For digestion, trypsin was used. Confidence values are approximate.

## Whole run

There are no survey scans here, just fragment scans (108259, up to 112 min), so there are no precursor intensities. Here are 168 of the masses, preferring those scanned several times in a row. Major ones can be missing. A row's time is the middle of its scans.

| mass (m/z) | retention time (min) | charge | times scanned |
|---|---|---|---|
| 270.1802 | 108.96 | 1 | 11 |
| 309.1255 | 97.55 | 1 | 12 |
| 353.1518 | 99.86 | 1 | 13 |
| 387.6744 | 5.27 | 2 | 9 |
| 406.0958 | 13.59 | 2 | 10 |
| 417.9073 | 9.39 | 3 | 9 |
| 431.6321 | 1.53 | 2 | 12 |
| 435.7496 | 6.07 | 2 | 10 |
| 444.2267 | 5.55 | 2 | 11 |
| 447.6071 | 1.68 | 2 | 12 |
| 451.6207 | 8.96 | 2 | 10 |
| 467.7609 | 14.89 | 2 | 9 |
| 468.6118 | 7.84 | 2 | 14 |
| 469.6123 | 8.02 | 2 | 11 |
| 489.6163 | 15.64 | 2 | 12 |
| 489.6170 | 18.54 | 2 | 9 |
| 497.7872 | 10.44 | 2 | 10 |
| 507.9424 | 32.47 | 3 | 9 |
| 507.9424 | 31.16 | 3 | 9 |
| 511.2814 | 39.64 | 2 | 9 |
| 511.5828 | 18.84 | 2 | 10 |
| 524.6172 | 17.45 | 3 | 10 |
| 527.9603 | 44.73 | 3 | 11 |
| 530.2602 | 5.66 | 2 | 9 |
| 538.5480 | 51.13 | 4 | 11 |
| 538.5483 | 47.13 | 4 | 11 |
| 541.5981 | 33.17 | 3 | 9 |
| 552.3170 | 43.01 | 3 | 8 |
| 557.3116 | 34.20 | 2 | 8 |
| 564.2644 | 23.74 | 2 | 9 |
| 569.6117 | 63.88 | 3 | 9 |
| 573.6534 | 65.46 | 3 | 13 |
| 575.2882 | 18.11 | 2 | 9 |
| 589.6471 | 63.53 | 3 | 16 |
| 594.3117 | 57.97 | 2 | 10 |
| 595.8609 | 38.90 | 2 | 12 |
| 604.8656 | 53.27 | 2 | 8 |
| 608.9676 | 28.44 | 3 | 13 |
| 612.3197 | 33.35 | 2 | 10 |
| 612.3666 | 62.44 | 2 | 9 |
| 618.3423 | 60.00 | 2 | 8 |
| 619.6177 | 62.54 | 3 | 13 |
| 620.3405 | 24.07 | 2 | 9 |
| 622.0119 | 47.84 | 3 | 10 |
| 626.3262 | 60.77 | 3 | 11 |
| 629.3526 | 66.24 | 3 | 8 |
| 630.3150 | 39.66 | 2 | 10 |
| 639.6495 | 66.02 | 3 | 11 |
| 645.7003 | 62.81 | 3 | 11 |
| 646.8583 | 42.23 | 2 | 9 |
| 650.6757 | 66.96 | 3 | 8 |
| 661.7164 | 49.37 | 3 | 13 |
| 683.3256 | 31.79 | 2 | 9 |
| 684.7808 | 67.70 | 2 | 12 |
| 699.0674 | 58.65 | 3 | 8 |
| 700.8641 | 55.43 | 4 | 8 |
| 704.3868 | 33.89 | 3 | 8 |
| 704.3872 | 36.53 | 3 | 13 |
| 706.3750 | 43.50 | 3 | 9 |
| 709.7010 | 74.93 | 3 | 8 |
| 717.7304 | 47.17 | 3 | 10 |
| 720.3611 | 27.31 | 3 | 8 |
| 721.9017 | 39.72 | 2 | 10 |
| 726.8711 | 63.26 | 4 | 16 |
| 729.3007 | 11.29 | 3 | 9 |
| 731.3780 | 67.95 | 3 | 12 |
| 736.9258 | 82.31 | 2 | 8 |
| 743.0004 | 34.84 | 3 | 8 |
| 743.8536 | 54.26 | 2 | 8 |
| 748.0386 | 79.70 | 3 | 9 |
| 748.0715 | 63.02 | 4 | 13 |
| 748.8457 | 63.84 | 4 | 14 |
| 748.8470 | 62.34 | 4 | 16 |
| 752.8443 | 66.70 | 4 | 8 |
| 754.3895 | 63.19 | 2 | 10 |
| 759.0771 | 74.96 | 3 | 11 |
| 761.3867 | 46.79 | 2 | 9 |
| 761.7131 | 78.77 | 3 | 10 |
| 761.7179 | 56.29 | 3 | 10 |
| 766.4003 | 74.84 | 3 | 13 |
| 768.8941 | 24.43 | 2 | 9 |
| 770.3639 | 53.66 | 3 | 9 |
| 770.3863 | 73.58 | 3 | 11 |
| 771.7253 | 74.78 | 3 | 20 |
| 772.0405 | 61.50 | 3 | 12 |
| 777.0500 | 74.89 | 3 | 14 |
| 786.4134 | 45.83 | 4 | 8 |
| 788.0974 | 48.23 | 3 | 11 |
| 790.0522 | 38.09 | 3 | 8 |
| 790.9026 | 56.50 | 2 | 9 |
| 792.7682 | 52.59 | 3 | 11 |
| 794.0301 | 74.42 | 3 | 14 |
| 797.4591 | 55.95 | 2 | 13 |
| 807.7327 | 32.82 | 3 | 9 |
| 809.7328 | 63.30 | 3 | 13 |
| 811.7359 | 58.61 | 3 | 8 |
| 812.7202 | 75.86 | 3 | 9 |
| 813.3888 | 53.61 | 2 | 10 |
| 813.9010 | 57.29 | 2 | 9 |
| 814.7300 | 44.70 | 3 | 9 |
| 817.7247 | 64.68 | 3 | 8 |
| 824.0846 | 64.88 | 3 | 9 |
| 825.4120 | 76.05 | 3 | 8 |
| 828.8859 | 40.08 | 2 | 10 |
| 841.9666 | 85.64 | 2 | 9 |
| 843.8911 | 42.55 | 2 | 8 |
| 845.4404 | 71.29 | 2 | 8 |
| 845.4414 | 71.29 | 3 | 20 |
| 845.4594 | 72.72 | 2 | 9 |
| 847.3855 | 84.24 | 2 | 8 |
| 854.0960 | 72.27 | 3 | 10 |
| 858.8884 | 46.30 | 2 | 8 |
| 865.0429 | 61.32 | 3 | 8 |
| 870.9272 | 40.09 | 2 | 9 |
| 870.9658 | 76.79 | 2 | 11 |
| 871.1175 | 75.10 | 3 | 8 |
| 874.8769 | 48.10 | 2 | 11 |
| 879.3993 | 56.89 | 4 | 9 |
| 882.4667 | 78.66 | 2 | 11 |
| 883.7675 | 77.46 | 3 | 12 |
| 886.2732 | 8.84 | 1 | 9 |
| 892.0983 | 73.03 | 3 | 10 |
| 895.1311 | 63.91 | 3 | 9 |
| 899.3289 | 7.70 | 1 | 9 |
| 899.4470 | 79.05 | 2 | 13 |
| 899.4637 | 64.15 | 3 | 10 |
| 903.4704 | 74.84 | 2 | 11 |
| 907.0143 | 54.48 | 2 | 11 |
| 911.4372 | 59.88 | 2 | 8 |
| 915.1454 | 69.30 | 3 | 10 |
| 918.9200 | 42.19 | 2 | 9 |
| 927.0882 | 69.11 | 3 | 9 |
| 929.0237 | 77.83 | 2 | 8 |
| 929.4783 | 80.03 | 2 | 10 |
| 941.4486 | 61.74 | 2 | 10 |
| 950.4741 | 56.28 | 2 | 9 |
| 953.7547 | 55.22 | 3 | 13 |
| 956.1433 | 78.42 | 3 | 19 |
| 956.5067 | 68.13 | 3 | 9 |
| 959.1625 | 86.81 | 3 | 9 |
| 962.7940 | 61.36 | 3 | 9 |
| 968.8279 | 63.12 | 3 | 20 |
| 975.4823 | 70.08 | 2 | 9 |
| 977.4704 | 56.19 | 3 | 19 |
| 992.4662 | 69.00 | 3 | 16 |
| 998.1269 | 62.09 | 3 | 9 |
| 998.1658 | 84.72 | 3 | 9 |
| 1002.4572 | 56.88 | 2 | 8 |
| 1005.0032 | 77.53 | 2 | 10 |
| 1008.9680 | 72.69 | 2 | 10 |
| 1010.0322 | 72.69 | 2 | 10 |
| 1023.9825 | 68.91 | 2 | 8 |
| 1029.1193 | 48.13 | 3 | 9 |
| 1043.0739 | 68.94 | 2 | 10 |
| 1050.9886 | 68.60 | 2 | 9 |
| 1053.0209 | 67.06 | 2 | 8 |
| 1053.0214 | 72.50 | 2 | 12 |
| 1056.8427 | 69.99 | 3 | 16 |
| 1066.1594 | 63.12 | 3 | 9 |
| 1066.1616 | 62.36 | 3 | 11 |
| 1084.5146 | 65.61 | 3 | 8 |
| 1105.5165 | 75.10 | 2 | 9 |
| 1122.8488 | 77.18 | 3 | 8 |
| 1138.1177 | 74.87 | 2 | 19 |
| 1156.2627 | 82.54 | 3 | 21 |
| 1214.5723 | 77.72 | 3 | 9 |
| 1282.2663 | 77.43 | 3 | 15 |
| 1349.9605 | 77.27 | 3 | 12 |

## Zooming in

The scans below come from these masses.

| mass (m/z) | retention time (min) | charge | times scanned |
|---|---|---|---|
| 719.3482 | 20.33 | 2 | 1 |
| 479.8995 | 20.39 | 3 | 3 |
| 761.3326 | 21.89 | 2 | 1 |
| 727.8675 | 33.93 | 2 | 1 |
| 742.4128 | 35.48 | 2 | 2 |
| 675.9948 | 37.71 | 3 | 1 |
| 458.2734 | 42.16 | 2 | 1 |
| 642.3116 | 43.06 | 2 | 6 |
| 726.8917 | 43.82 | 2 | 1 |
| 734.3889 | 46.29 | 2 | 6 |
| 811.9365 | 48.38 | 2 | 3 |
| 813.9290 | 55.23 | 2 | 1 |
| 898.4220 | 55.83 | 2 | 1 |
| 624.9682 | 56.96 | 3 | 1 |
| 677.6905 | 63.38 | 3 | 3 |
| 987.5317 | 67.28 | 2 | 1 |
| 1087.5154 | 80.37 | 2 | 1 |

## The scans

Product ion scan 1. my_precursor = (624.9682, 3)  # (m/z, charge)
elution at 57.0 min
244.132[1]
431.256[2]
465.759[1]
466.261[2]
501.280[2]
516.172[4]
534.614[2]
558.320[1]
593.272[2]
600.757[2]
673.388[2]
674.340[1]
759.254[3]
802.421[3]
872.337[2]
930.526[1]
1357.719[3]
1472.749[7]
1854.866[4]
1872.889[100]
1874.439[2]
Potential peptides:
* C(pyrocam)EKDGGELAKELENLGK | 0.70
Assigned peaks:
  1872.889 precursor
  1472.749 y14
  516.172 b4
  759.254 b7
  802.421 y7
  1357.719 y13
  872.337 b8
  673.388 y6
  431.256 y4
  501.280 y9²⁺
  600.757 b11²⁺
  465.759 y8²⁺
  930.526 y8

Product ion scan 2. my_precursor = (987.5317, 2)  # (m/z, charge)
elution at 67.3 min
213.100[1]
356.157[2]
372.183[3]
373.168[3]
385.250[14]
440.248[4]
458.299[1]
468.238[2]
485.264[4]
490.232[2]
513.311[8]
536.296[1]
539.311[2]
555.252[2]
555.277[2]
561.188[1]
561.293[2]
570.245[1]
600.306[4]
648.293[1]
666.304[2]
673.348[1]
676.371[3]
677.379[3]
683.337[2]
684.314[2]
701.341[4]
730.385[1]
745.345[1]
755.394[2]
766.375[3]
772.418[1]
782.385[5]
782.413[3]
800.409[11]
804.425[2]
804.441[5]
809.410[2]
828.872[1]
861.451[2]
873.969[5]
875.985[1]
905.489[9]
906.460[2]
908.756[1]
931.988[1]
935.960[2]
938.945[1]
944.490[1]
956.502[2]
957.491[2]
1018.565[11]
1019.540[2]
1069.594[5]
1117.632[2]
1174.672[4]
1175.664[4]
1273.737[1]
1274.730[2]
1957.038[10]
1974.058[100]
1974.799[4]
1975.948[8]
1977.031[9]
Potential peptides: no peptide assigned

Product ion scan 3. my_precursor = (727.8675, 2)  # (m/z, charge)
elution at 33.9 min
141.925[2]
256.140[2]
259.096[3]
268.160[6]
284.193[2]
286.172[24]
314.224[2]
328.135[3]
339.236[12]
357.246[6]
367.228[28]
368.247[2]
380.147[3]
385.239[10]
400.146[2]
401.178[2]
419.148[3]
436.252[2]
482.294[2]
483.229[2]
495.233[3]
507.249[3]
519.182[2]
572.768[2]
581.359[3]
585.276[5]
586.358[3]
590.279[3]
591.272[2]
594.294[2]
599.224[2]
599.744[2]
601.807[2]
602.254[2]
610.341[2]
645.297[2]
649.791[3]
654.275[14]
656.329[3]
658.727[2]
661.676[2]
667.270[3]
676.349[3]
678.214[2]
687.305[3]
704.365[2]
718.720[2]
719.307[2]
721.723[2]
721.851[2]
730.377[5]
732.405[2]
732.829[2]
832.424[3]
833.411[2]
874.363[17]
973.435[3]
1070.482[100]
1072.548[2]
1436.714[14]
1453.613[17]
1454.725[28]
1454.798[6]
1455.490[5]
Potential peptides:
* IATVPVGYGDGYSR | 0.90
Assigned peaks:
  1070.482 y10
  367.228 b4-H2O
  286.172 b3
  874.363 y8
  654.275 y6
  385.239 b4
  268.160 b3-H2O
  357.246 a4
  585.276 y11²⁺
  581.359 b6
  973.435 y9
  482.294 b5

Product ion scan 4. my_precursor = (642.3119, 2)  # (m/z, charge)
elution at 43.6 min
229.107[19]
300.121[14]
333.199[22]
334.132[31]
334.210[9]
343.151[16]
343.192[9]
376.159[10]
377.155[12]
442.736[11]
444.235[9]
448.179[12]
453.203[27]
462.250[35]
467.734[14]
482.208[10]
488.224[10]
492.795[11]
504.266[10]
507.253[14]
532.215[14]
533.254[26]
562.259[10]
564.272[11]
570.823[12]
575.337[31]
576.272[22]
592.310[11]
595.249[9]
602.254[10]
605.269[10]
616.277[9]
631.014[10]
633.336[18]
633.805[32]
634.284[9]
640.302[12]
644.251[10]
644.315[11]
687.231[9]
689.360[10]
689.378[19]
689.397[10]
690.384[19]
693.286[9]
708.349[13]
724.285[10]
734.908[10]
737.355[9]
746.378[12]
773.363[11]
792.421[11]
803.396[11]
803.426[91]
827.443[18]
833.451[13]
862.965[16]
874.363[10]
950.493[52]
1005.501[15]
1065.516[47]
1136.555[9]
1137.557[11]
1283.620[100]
Potential peptides:
* FADFNNLESVK | 0.99
Assigned peaks:
  1283.620 precursor
  803.426 y7
  950.493 y8
  1065.516 y9
  462.250 y4
  633.805 precursor-NH3²⁺
  575.337 y5
  533.254 y9²⁺
  689.378 y6
  448.179 internal ADFN
  1137.557 y10 13C
  376.159 internal FNN
  1136.555 y10
  595.249 b5

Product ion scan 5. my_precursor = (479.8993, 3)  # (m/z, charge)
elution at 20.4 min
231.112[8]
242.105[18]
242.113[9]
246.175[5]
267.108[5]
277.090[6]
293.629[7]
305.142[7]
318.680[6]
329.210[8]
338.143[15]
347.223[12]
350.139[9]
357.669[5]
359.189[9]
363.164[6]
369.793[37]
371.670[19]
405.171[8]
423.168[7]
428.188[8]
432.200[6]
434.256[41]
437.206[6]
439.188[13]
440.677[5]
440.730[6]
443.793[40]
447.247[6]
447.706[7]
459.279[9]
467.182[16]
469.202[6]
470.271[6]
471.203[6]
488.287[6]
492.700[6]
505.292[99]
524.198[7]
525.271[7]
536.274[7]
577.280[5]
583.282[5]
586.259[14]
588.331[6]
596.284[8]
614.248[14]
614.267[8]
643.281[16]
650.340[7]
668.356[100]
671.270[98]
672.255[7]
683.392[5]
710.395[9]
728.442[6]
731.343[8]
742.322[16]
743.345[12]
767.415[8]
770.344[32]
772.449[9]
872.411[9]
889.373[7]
Potential peptides:
* AEHEFGVYASTVK | 0.99
Assigned peaks:
  668.356 y6
  505.292 y5
  671.270 b6
  434.256 y4
  770.344 b7
  467.182 b4
  338.143 b3
  586.259 a5
  614.248 b5
  439.188 a4
  347.223 y3
  359.189 internal ASTV
  329.210 y3-H2O
  767.415 y7
  650.340 y6-H2O
  246.175 y2
  267.108 internal EH

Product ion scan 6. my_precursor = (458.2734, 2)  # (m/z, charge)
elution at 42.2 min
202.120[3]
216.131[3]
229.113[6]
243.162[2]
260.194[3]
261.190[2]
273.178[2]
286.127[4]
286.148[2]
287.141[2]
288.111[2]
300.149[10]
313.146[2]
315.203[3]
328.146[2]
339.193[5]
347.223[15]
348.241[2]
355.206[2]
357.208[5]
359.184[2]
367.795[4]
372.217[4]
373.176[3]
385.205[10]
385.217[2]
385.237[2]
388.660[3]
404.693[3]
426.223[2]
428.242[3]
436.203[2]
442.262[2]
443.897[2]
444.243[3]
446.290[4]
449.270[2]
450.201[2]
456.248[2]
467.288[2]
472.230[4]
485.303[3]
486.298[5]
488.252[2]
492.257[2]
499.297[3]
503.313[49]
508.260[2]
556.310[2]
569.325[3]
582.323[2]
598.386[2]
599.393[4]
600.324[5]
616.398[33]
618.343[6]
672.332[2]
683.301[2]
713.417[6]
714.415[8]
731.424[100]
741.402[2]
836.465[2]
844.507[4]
Potential peptides:
* AIDLGVSKI | 0.99
Assigned peaks:
  731.424 y7
  503.313 y5
  616.398 y6
  347.223 y3
  300.149 b3
  385.205 internal DLGV
  713.417 y7-H2O
  357.208 y7-H2O²⁺
  446.290 y4
  844.507 y8
  569.325 b6
  216.131 internal SK
  485.303 y5-H2O
  260.194 y2
  598.386 y6-H2O
  449.270 precursor-H2O²⁺

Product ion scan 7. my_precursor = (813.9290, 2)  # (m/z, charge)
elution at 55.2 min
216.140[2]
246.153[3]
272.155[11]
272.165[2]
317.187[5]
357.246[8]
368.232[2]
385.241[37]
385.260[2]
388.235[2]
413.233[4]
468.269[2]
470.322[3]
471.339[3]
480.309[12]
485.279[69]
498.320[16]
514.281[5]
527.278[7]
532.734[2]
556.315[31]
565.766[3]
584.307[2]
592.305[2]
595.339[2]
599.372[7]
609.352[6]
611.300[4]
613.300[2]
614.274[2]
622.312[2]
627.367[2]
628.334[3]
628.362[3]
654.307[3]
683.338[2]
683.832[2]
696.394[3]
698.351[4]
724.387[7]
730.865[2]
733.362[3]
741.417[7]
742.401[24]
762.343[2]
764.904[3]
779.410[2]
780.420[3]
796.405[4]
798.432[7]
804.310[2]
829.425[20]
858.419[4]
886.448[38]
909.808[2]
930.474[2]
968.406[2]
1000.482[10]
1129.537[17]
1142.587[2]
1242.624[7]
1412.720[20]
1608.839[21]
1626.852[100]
Potential peptides:
* TIGLIENGSWAPAAAR | 0.99
Assigned peaks:
  1626.852 precursor
  485.279 y5
  886.448 y9
  385.241 b4
  556.315 y6
  742.401 y7
  829.425 y8
  1412.720 y14
  1129.537 y11
  498.320 b5
  480.309 b5-H2O
  1000.482 y10
  357.246 a4
  724.387 b7-NH3
  599.372 a6
  1242.624 y12
  741.417 b7
  798.432 b8
  609.352 b6-H2O
  317.187 y3
  698.351 y14-NH3²⁺
  246.153 y2
  780.420 b8-H2O
  613.300 y12-NH3²⁺
  627.367 b6
  1142.587 b11
  272.165 b3
  388.235 y4

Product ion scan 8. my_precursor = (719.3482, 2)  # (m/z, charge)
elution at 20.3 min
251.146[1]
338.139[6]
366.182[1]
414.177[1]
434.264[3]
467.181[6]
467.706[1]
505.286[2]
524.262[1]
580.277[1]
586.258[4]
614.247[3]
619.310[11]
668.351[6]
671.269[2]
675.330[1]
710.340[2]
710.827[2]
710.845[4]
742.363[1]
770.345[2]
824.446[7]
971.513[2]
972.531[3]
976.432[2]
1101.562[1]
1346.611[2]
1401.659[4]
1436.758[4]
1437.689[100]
The same neutral mass as scan 5, at another charge and at about the same time. Recurring here: scan 5's b3, b4, b5, b6, b7, y4, y5 and y6.
Potential peptides:
* AEHEFGVYASTVK | 0.99
Assigned peaks:
  1437.689 precursor
  619.310 y11²⁺
  824.446 y8
  338.139 b3
  668.351 y6
  467.181 b4
  586.258 a5
  710.845 precursor-NH3²⁺
  434.264 y4
  614.247 b5
  710.340 precursor-H2O²⁺
  671.269 b6
  971.513 y9
  505.286 y5
  770.345 b7
  675.330 y12-NH3²⁺

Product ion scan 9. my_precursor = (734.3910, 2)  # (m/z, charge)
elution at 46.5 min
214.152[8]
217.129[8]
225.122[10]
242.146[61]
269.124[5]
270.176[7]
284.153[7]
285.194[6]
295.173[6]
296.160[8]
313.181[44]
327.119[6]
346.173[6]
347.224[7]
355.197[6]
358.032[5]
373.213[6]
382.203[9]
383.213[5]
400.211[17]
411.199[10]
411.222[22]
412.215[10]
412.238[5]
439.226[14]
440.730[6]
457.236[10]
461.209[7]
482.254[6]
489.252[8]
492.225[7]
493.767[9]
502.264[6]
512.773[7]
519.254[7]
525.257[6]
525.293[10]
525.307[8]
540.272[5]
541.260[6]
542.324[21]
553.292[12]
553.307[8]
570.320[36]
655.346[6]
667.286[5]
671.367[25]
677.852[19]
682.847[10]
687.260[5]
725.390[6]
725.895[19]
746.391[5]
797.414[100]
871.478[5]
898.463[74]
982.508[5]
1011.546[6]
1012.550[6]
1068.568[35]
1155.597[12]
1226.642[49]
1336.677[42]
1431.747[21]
Potential peptides:
* LQASGITPFAATYK | 0.99
Assigned peaks:
  797.414 y7
  898.463 y8
  242.146 b2
  1226.642 y12
  313.181 b3
  1336.677 y13-H2O
  570.320 b6
  1068.568 y10
  671.367 b7
  411.222 y3
  542.324 a6
  677.852 y13²⁺
  400.211 b4
  439.226 b5-H2O
  553.292 y5
  1155.597 y11
  457.236 b5
  225.122 b2-NH3
  382.203 b4-H2O
  214.152 a2
  296.160 b3-NH3
  440.730 y8-H2O²⁺
  1012.550 y9 13C
  295.173 b3-H2O
  725.390 precursor-H2O²⁺
  346.173 internal TPF
  482.254 y4
  1011.546 y9
  285.194 a3

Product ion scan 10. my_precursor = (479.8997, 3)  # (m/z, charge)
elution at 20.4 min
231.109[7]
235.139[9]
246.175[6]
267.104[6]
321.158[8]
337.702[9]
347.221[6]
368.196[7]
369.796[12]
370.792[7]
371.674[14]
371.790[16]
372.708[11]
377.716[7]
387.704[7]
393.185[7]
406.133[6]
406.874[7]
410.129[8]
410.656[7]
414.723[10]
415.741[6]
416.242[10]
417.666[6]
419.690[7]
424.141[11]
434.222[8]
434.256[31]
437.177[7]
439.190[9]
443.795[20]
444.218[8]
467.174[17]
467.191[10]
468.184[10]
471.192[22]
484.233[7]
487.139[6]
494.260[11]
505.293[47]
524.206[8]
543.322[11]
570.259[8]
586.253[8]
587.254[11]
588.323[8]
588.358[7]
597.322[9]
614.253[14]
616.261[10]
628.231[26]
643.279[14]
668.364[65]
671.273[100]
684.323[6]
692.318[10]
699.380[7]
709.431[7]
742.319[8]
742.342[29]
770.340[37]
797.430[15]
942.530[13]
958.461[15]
Same precursor as scan 5 and at about the same time. Shared peaks include scan 5's b4, b5, b6, b7, y3, y4, y5 and y6.
Potential peptides:
* AEHEFGVYASTVK | 0.99
Assigned peaks:
  671.273 b6
  668.364 y6
  505.293 y5
  770.340 b7
  434.256 y4
  742.342 a7
  471.192 internal HEFG
  614.253 b5
  643.279 a6
  467.191 b4
  416.242 y4-H2O
  439.190 a4
  586.253 a5
  347.221 y3

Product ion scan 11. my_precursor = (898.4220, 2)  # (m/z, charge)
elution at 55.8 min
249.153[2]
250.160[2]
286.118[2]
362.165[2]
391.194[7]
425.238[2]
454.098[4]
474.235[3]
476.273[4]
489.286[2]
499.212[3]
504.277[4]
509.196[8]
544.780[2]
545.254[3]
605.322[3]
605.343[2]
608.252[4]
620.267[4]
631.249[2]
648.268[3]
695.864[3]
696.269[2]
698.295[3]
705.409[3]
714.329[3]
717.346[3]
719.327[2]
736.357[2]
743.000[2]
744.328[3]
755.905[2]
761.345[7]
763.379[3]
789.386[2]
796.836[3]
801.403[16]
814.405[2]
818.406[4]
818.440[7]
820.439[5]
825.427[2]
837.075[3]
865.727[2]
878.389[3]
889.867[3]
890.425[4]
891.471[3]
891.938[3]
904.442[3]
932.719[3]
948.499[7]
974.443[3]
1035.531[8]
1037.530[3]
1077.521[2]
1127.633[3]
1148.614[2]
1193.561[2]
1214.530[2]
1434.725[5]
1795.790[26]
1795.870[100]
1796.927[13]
Potential peptides:
* ASTEQMISGADTLLSSGK | 0.90
Assigned peaks:
  1795.870 precursor
  1035.531 y11
  948.499 y10
  761.345 b7
  820.439 y8
  620.267 a6
  648.268 b6
  744.328 b7-NH3
  891.471 y9
  499.212 b5-H2O
  705.409 y7
  1148.614 y12
  631.249 b6-NH3

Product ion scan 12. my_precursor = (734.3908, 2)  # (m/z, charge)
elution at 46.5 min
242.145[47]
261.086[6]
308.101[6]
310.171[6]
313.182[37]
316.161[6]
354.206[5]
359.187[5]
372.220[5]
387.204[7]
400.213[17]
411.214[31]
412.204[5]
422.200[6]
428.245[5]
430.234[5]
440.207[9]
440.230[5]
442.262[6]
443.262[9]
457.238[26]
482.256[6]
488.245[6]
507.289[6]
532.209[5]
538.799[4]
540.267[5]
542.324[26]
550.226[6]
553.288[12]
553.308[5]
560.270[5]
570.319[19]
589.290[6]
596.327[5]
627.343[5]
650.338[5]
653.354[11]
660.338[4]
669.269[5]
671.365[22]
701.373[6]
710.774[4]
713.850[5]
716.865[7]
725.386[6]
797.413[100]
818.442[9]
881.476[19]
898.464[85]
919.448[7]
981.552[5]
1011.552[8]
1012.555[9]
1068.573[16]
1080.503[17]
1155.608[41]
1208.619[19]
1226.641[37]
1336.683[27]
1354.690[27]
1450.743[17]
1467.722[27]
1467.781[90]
The same precursor as scan 9 and at about the same time. Shared peaks include scan 9's y4, y5, y7, y8, y9, y10, y11 and y12.
Potential peptides:
* LQASGITPFAATYK | 0.99
Assigned peaks:
  797.413 y7
  1467.781 precursor
  898.464 y8
  242.145 b2
  1155.608 y11
  313.182 b3
  1226.641 y12
  411.214 y3
  1336.683 y13-H2O
  1354.690 y13
  542.324 a6
  457.238 b5
  671.365 b7
  1208.619 y12-H2O
  570.319 b6
  400.213 b4
  1068.573 y10
  553.288 y5
  653.354 b7-H2O
  440.207 b5-NH3
  1012.555 y9 13C
  1011.552 y9
  482.256 y4
  310.171 y2
  488.245 internal PFAAT
  316.161 internal PFA
  725.386 precursor-H2O²⁺
  372.220 a4
  359.187 internal SGIT

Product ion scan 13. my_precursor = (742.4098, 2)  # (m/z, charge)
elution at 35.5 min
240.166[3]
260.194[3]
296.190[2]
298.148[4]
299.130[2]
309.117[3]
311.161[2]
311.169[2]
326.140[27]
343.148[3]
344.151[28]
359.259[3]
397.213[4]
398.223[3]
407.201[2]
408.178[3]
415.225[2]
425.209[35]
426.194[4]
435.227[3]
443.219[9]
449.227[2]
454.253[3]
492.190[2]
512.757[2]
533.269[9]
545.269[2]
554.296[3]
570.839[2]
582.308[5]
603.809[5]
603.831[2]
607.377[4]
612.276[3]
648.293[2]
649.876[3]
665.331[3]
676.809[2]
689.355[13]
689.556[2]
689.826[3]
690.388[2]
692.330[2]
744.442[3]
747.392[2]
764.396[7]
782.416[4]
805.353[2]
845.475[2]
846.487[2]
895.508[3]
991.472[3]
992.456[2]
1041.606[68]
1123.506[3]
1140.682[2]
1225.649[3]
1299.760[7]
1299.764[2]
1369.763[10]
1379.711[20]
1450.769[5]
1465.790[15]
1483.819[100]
Potential peptides:
* NAGTVPVTHFTVIK | 0.99
Assigned peaks:
  1483.819 precursor
  1041.606 y9
  425.209 b5-H2O
  344.151 b4
  326.140 b4-H2O
  1369.763 y13
  443.219 b5
  603.809 b12-H2O²⁺
  607.377 y5
  426.194 b5-NH3
  260.194 y2
  435.227 internal PVTH
  744.442 y6
  359.259 y3
  649.876 y12²⁺
  570.839 y10²⁺
  415.225 a5
  1140.682 y10
  512.757 b10²⁺
  845.475 y7

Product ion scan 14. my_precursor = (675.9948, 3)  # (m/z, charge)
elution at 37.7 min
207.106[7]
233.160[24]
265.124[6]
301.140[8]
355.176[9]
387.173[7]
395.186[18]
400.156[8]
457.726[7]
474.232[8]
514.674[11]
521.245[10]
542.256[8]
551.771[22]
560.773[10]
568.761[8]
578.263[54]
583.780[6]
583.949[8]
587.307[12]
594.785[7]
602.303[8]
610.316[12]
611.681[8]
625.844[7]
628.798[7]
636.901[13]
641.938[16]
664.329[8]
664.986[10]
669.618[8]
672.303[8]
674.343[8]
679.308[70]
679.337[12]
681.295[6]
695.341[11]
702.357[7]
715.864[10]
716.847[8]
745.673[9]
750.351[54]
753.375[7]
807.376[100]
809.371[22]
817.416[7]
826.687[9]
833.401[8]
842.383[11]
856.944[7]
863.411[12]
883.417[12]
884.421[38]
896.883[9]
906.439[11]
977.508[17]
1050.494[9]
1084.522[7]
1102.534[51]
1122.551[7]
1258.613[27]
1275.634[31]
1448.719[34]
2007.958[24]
Potential peptides:
* LFTDKEEIGSVGATGMQSR | 0.99
Assigned peaks:
  807.376 y8
  679.308 y6
  578.263 y5
  750.351 y7
  1102.534 b10-H2O
  1448.719 b14
  1258.613 b12-H2O
  233.160 a2
  551.771 b10-H2O²⁺
  395.186 y8-H2O²⁺
  610.316 b11²⁺
  863.411 b7
  587.307 b5-H2O
  883.417 y17²⁺
  906.439 y9
  560.773 b10²⁺
  521.245 y4
  715.864 b14-H2O²⁺
  1050.494 y11
  674.343 b13²⁺
  753.375 b15²⁺

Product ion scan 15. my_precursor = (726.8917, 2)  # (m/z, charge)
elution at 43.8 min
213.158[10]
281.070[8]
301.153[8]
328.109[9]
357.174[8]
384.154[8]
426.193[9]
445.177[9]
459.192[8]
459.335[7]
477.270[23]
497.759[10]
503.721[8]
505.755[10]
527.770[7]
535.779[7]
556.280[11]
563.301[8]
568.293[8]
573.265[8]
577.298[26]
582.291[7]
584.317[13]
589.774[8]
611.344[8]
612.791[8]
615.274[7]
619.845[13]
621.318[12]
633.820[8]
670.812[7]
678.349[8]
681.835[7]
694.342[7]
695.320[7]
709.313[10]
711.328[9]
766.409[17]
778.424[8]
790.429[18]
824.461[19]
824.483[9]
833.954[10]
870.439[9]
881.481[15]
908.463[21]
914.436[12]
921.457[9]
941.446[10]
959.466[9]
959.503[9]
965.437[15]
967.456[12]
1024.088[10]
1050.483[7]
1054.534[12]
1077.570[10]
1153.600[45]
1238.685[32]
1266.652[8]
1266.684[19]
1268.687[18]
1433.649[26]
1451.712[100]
Potential peptides:
* IVYTPLHGTGNIPA | 0.99
Assigned peaks:
  1153.600 b11
  1238.685 a12
  577.298 b11²⁺
  477.270 b4
  824.461 b7
  1266.684 b12
  881.481 b8
  1077.570 y11
  213.158 b2
  959.503 y10-NH3
  568.293 b11-H2O²⁺

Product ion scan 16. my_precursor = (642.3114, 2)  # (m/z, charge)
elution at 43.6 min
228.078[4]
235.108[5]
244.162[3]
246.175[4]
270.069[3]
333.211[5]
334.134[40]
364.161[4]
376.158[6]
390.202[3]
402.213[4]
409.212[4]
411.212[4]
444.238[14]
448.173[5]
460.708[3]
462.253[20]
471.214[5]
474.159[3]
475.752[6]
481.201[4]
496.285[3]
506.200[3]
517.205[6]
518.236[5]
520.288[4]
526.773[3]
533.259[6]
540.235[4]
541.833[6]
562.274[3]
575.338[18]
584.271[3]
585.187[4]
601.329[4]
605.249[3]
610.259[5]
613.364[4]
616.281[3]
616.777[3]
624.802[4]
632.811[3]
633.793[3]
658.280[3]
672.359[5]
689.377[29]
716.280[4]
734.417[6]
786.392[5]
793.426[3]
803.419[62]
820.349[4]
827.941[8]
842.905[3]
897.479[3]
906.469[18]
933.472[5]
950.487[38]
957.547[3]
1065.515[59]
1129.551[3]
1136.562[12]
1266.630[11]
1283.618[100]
The same precursor as scan 4 and at about the same time. Recurring here: that scan's y4, y5, y6, y7, y8, y9, y9²⁺ and y10.
Potential peptides:
* FADFNNLESVK | 0.99
Assigned peaks:
  1283.618 precursor
  803.419 y7
  1065.515 y9
  334.134 b3
  950.487 y8
  689.377 y6
  462.253 y4
  575.338 y5
  444.238 y4-H2O
  1136.562 y10
  533.259 y9²⁺
  475.752 y8²⁺
  376.158 internal FNN
  333.211 y3
  471.214 internal NNLE
  786.392 y7-NH3
  672.359 y6-NH3
  933.472 y8-NH3
  402.213 y7²⁺
  481.201 b4
  633.793 precursor-NH3²⁺

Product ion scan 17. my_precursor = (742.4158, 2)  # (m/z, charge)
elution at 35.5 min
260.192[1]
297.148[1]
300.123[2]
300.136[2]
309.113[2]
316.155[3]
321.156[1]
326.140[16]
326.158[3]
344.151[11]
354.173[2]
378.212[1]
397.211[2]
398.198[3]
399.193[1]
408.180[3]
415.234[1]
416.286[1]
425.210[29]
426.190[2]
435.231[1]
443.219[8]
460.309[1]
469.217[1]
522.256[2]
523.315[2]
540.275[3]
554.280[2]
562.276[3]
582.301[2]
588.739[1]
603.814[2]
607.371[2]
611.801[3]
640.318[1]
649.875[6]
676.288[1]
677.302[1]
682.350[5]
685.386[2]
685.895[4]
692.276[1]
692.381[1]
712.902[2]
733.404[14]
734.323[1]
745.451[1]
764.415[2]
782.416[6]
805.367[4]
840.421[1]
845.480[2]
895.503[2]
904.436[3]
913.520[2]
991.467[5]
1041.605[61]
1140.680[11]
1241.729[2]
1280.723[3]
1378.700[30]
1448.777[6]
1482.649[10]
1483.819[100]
The same precursor as scan 13 and at about the same time. Recurring here: that scan's b4, b5, y2, y5, y7, y9, y10 and y12²⁺.
Potential peptides:
* NAGTVPVTHFTVIK | 0.99
Assigned peaks:
  1483.819 precursor
  1041.605 y9
  425.210 b5-H2O
  326.140 b4-H2O
  733.404 precursor-H2O²⁺
  1140.680 y10
  344.151 b4
  443.219 b5
  649.875 y12²⁺
  540.275 b6
  1280.723 y12-H2O
  426.190 b5-NH3
  845.480 y7
  607.371 y5
  554.280 b11-H2O²⁺
  603.814 b12-H2O²⁺
  685.386 y13²⁺
  1241.729 y11
  582.301 internal PVTHF
  522.256 b6-H2O
  460.309 y4
  260.192 y2
  435.231 internal PVTH

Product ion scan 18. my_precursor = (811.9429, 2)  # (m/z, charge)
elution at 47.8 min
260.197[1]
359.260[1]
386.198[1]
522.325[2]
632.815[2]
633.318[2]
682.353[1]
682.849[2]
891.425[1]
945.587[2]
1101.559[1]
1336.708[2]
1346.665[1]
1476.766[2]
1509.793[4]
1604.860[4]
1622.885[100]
Potential peptides:
* IGNTYEGRPIYVLK | 0.99
Assigned peaks:
  1622.885 precursor
  1509.793 y13
  633.318 b11²⁺ 13C
  632.815 b11²⁺
  522.325 y4
  945.587 y8
  1476.766 b13
  682.849 b12²⁺ 13C
  1101.559 b10
  1346.665 b12-NH3
  891.425 b8
  260.197 y2
  682.353 b12²⁺
  359.260 y3
  386.198 b4

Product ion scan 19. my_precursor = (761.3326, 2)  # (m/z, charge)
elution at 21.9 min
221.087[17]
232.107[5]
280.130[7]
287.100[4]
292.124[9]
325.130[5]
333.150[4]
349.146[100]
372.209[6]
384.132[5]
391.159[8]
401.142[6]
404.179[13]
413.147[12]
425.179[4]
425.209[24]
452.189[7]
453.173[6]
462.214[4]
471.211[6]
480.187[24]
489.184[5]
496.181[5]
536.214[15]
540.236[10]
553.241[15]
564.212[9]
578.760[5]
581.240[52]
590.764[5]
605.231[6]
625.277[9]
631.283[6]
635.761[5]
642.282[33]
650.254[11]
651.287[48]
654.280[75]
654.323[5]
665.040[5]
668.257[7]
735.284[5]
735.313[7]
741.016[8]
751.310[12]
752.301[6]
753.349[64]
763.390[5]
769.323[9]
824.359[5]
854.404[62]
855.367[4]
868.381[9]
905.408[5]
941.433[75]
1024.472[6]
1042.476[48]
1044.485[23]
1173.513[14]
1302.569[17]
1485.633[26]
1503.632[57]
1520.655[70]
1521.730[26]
Potential peptides:
* GYQMTSTVNDSYR | 0.99
Assigned peaks:
  349.146 b3
  654.280 y5
  941.433 y8
  753.349 y6
  854.404 y7
  581.240 b5
  651.287 y11²⁺
  1042.476 y9
  642.282 y11-H2O²⁺
  480.187 b4
  425.209 y3
  221.087 b2
  553.241 a5
  1173.513 y10
  751.310 b7-H2O
  650.254 b6-H2O
  540.236 y4
  564.212 b5-NH3
  769.323 b7
  868.381 b8
  668.257 b6
  1024.472 y9-H2O
  752.301 b7-NH3
  471.211 y8²⁺
  462.214 y8-H2O²⁺

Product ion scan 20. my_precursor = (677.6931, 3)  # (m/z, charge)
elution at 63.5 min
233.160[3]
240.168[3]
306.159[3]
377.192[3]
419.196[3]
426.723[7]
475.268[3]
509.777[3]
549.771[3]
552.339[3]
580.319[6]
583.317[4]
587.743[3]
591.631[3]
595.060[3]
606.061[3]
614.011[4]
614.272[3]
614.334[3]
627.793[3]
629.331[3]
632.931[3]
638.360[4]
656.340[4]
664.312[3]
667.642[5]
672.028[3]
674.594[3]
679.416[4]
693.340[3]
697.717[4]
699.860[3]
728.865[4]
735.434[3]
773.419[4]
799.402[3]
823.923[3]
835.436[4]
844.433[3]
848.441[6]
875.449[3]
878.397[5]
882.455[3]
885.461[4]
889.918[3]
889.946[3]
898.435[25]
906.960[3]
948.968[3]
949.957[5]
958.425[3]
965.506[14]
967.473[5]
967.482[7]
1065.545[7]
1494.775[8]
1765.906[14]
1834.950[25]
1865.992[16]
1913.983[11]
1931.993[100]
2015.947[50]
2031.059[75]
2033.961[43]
Potential peptides:
* VPAAERIDVDETGKITGLF | 0.90
Assigned peaks:
  1931.993 y18
  2031.059 precursor
  1834.950 y17
  1865.992 b18
  1913.983 y18-H2O
  848.441 b16²⁺
  773.419 y14-H2O²⁺
  638.360 internal PAAERI
  882.455 y16²⁺
  735.434 y7
  240.168 a3

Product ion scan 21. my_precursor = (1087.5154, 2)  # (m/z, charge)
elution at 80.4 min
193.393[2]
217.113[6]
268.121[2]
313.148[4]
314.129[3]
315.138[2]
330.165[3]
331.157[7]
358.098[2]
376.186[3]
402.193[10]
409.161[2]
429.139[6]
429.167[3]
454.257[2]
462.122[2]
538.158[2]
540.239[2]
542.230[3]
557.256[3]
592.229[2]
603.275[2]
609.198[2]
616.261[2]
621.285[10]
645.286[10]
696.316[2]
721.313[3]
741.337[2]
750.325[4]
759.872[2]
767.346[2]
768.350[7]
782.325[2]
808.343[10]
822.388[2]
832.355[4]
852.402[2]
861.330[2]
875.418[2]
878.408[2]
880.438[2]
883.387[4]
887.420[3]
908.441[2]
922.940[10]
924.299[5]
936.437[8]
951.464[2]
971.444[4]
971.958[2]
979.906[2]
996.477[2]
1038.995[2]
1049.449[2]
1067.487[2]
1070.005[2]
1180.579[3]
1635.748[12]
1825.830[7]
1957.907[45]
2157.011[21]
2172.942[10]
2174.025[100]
Potential peptides:
* TLDQYFDLIEKYNEANPT | 0.99
Assigned peaks:
  2174.025 precursor
  1957.907 b16
  808.343 y7
  645.286 y6
  922.940 y15²⁺
  621.285 b5
  402.193 y4
  936.437 y8
  331.157 y3
  768.350 b6
  1825.830 b15-H2O
  217.113 y2
  883.387 b7
  971.444 y16-H2O²⁺
  313.148 y3-H2O
  330.165 b3
  376.186 internal FDL
  314.129 y3-NH3
  971.958 y16-NH3²⁺
  996.477 b8
  822.388 b13²⁺
  603.275 b5-H2O
  878.408 b14-NH3²⁺

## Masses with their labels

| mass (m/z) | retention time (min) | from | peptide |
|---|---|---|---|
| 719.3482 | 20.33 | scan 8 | AEHEFGVYASTVK |
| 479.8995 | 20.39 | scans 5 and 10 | AEHEFGVYASTVK |
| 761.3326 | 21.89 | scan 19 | GYQMTSTVNDSYR |
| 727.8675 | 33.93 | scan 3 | IATVPVGYGDGYSR |
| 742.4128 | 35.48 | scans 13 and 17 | NAGTVPVTHFTVIK |
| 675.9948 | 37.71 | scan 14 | LFTDKEEIGSVGATGMQSR |
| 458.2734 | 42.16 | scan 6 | AIDLGVSKI |
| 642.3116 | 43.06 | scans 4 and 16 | FADFNNLESVK |
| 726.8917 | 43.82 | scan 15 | IVYTPLHGTGNIPA |
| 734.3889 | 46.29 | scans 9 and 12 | LQASGITPFAATYK |
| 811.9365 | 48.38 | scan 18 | IGNTYEGRPIYVLK |
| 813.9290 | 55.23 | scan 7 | TIGLIENGSWAPAAAR |
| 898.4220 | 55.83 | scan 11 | ASTEQMISGADTLLSSGK |
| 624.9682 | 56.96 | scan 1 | C(pyrocam)EKDGGELAKELENLGK (uncertain) |
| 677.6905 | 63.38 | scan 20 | VPAAERIDVDETGKITGLF |
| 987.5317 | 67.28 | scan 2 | unassigned |
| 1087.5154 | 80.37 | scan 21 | TLDQYFDLIEKYNEANPT |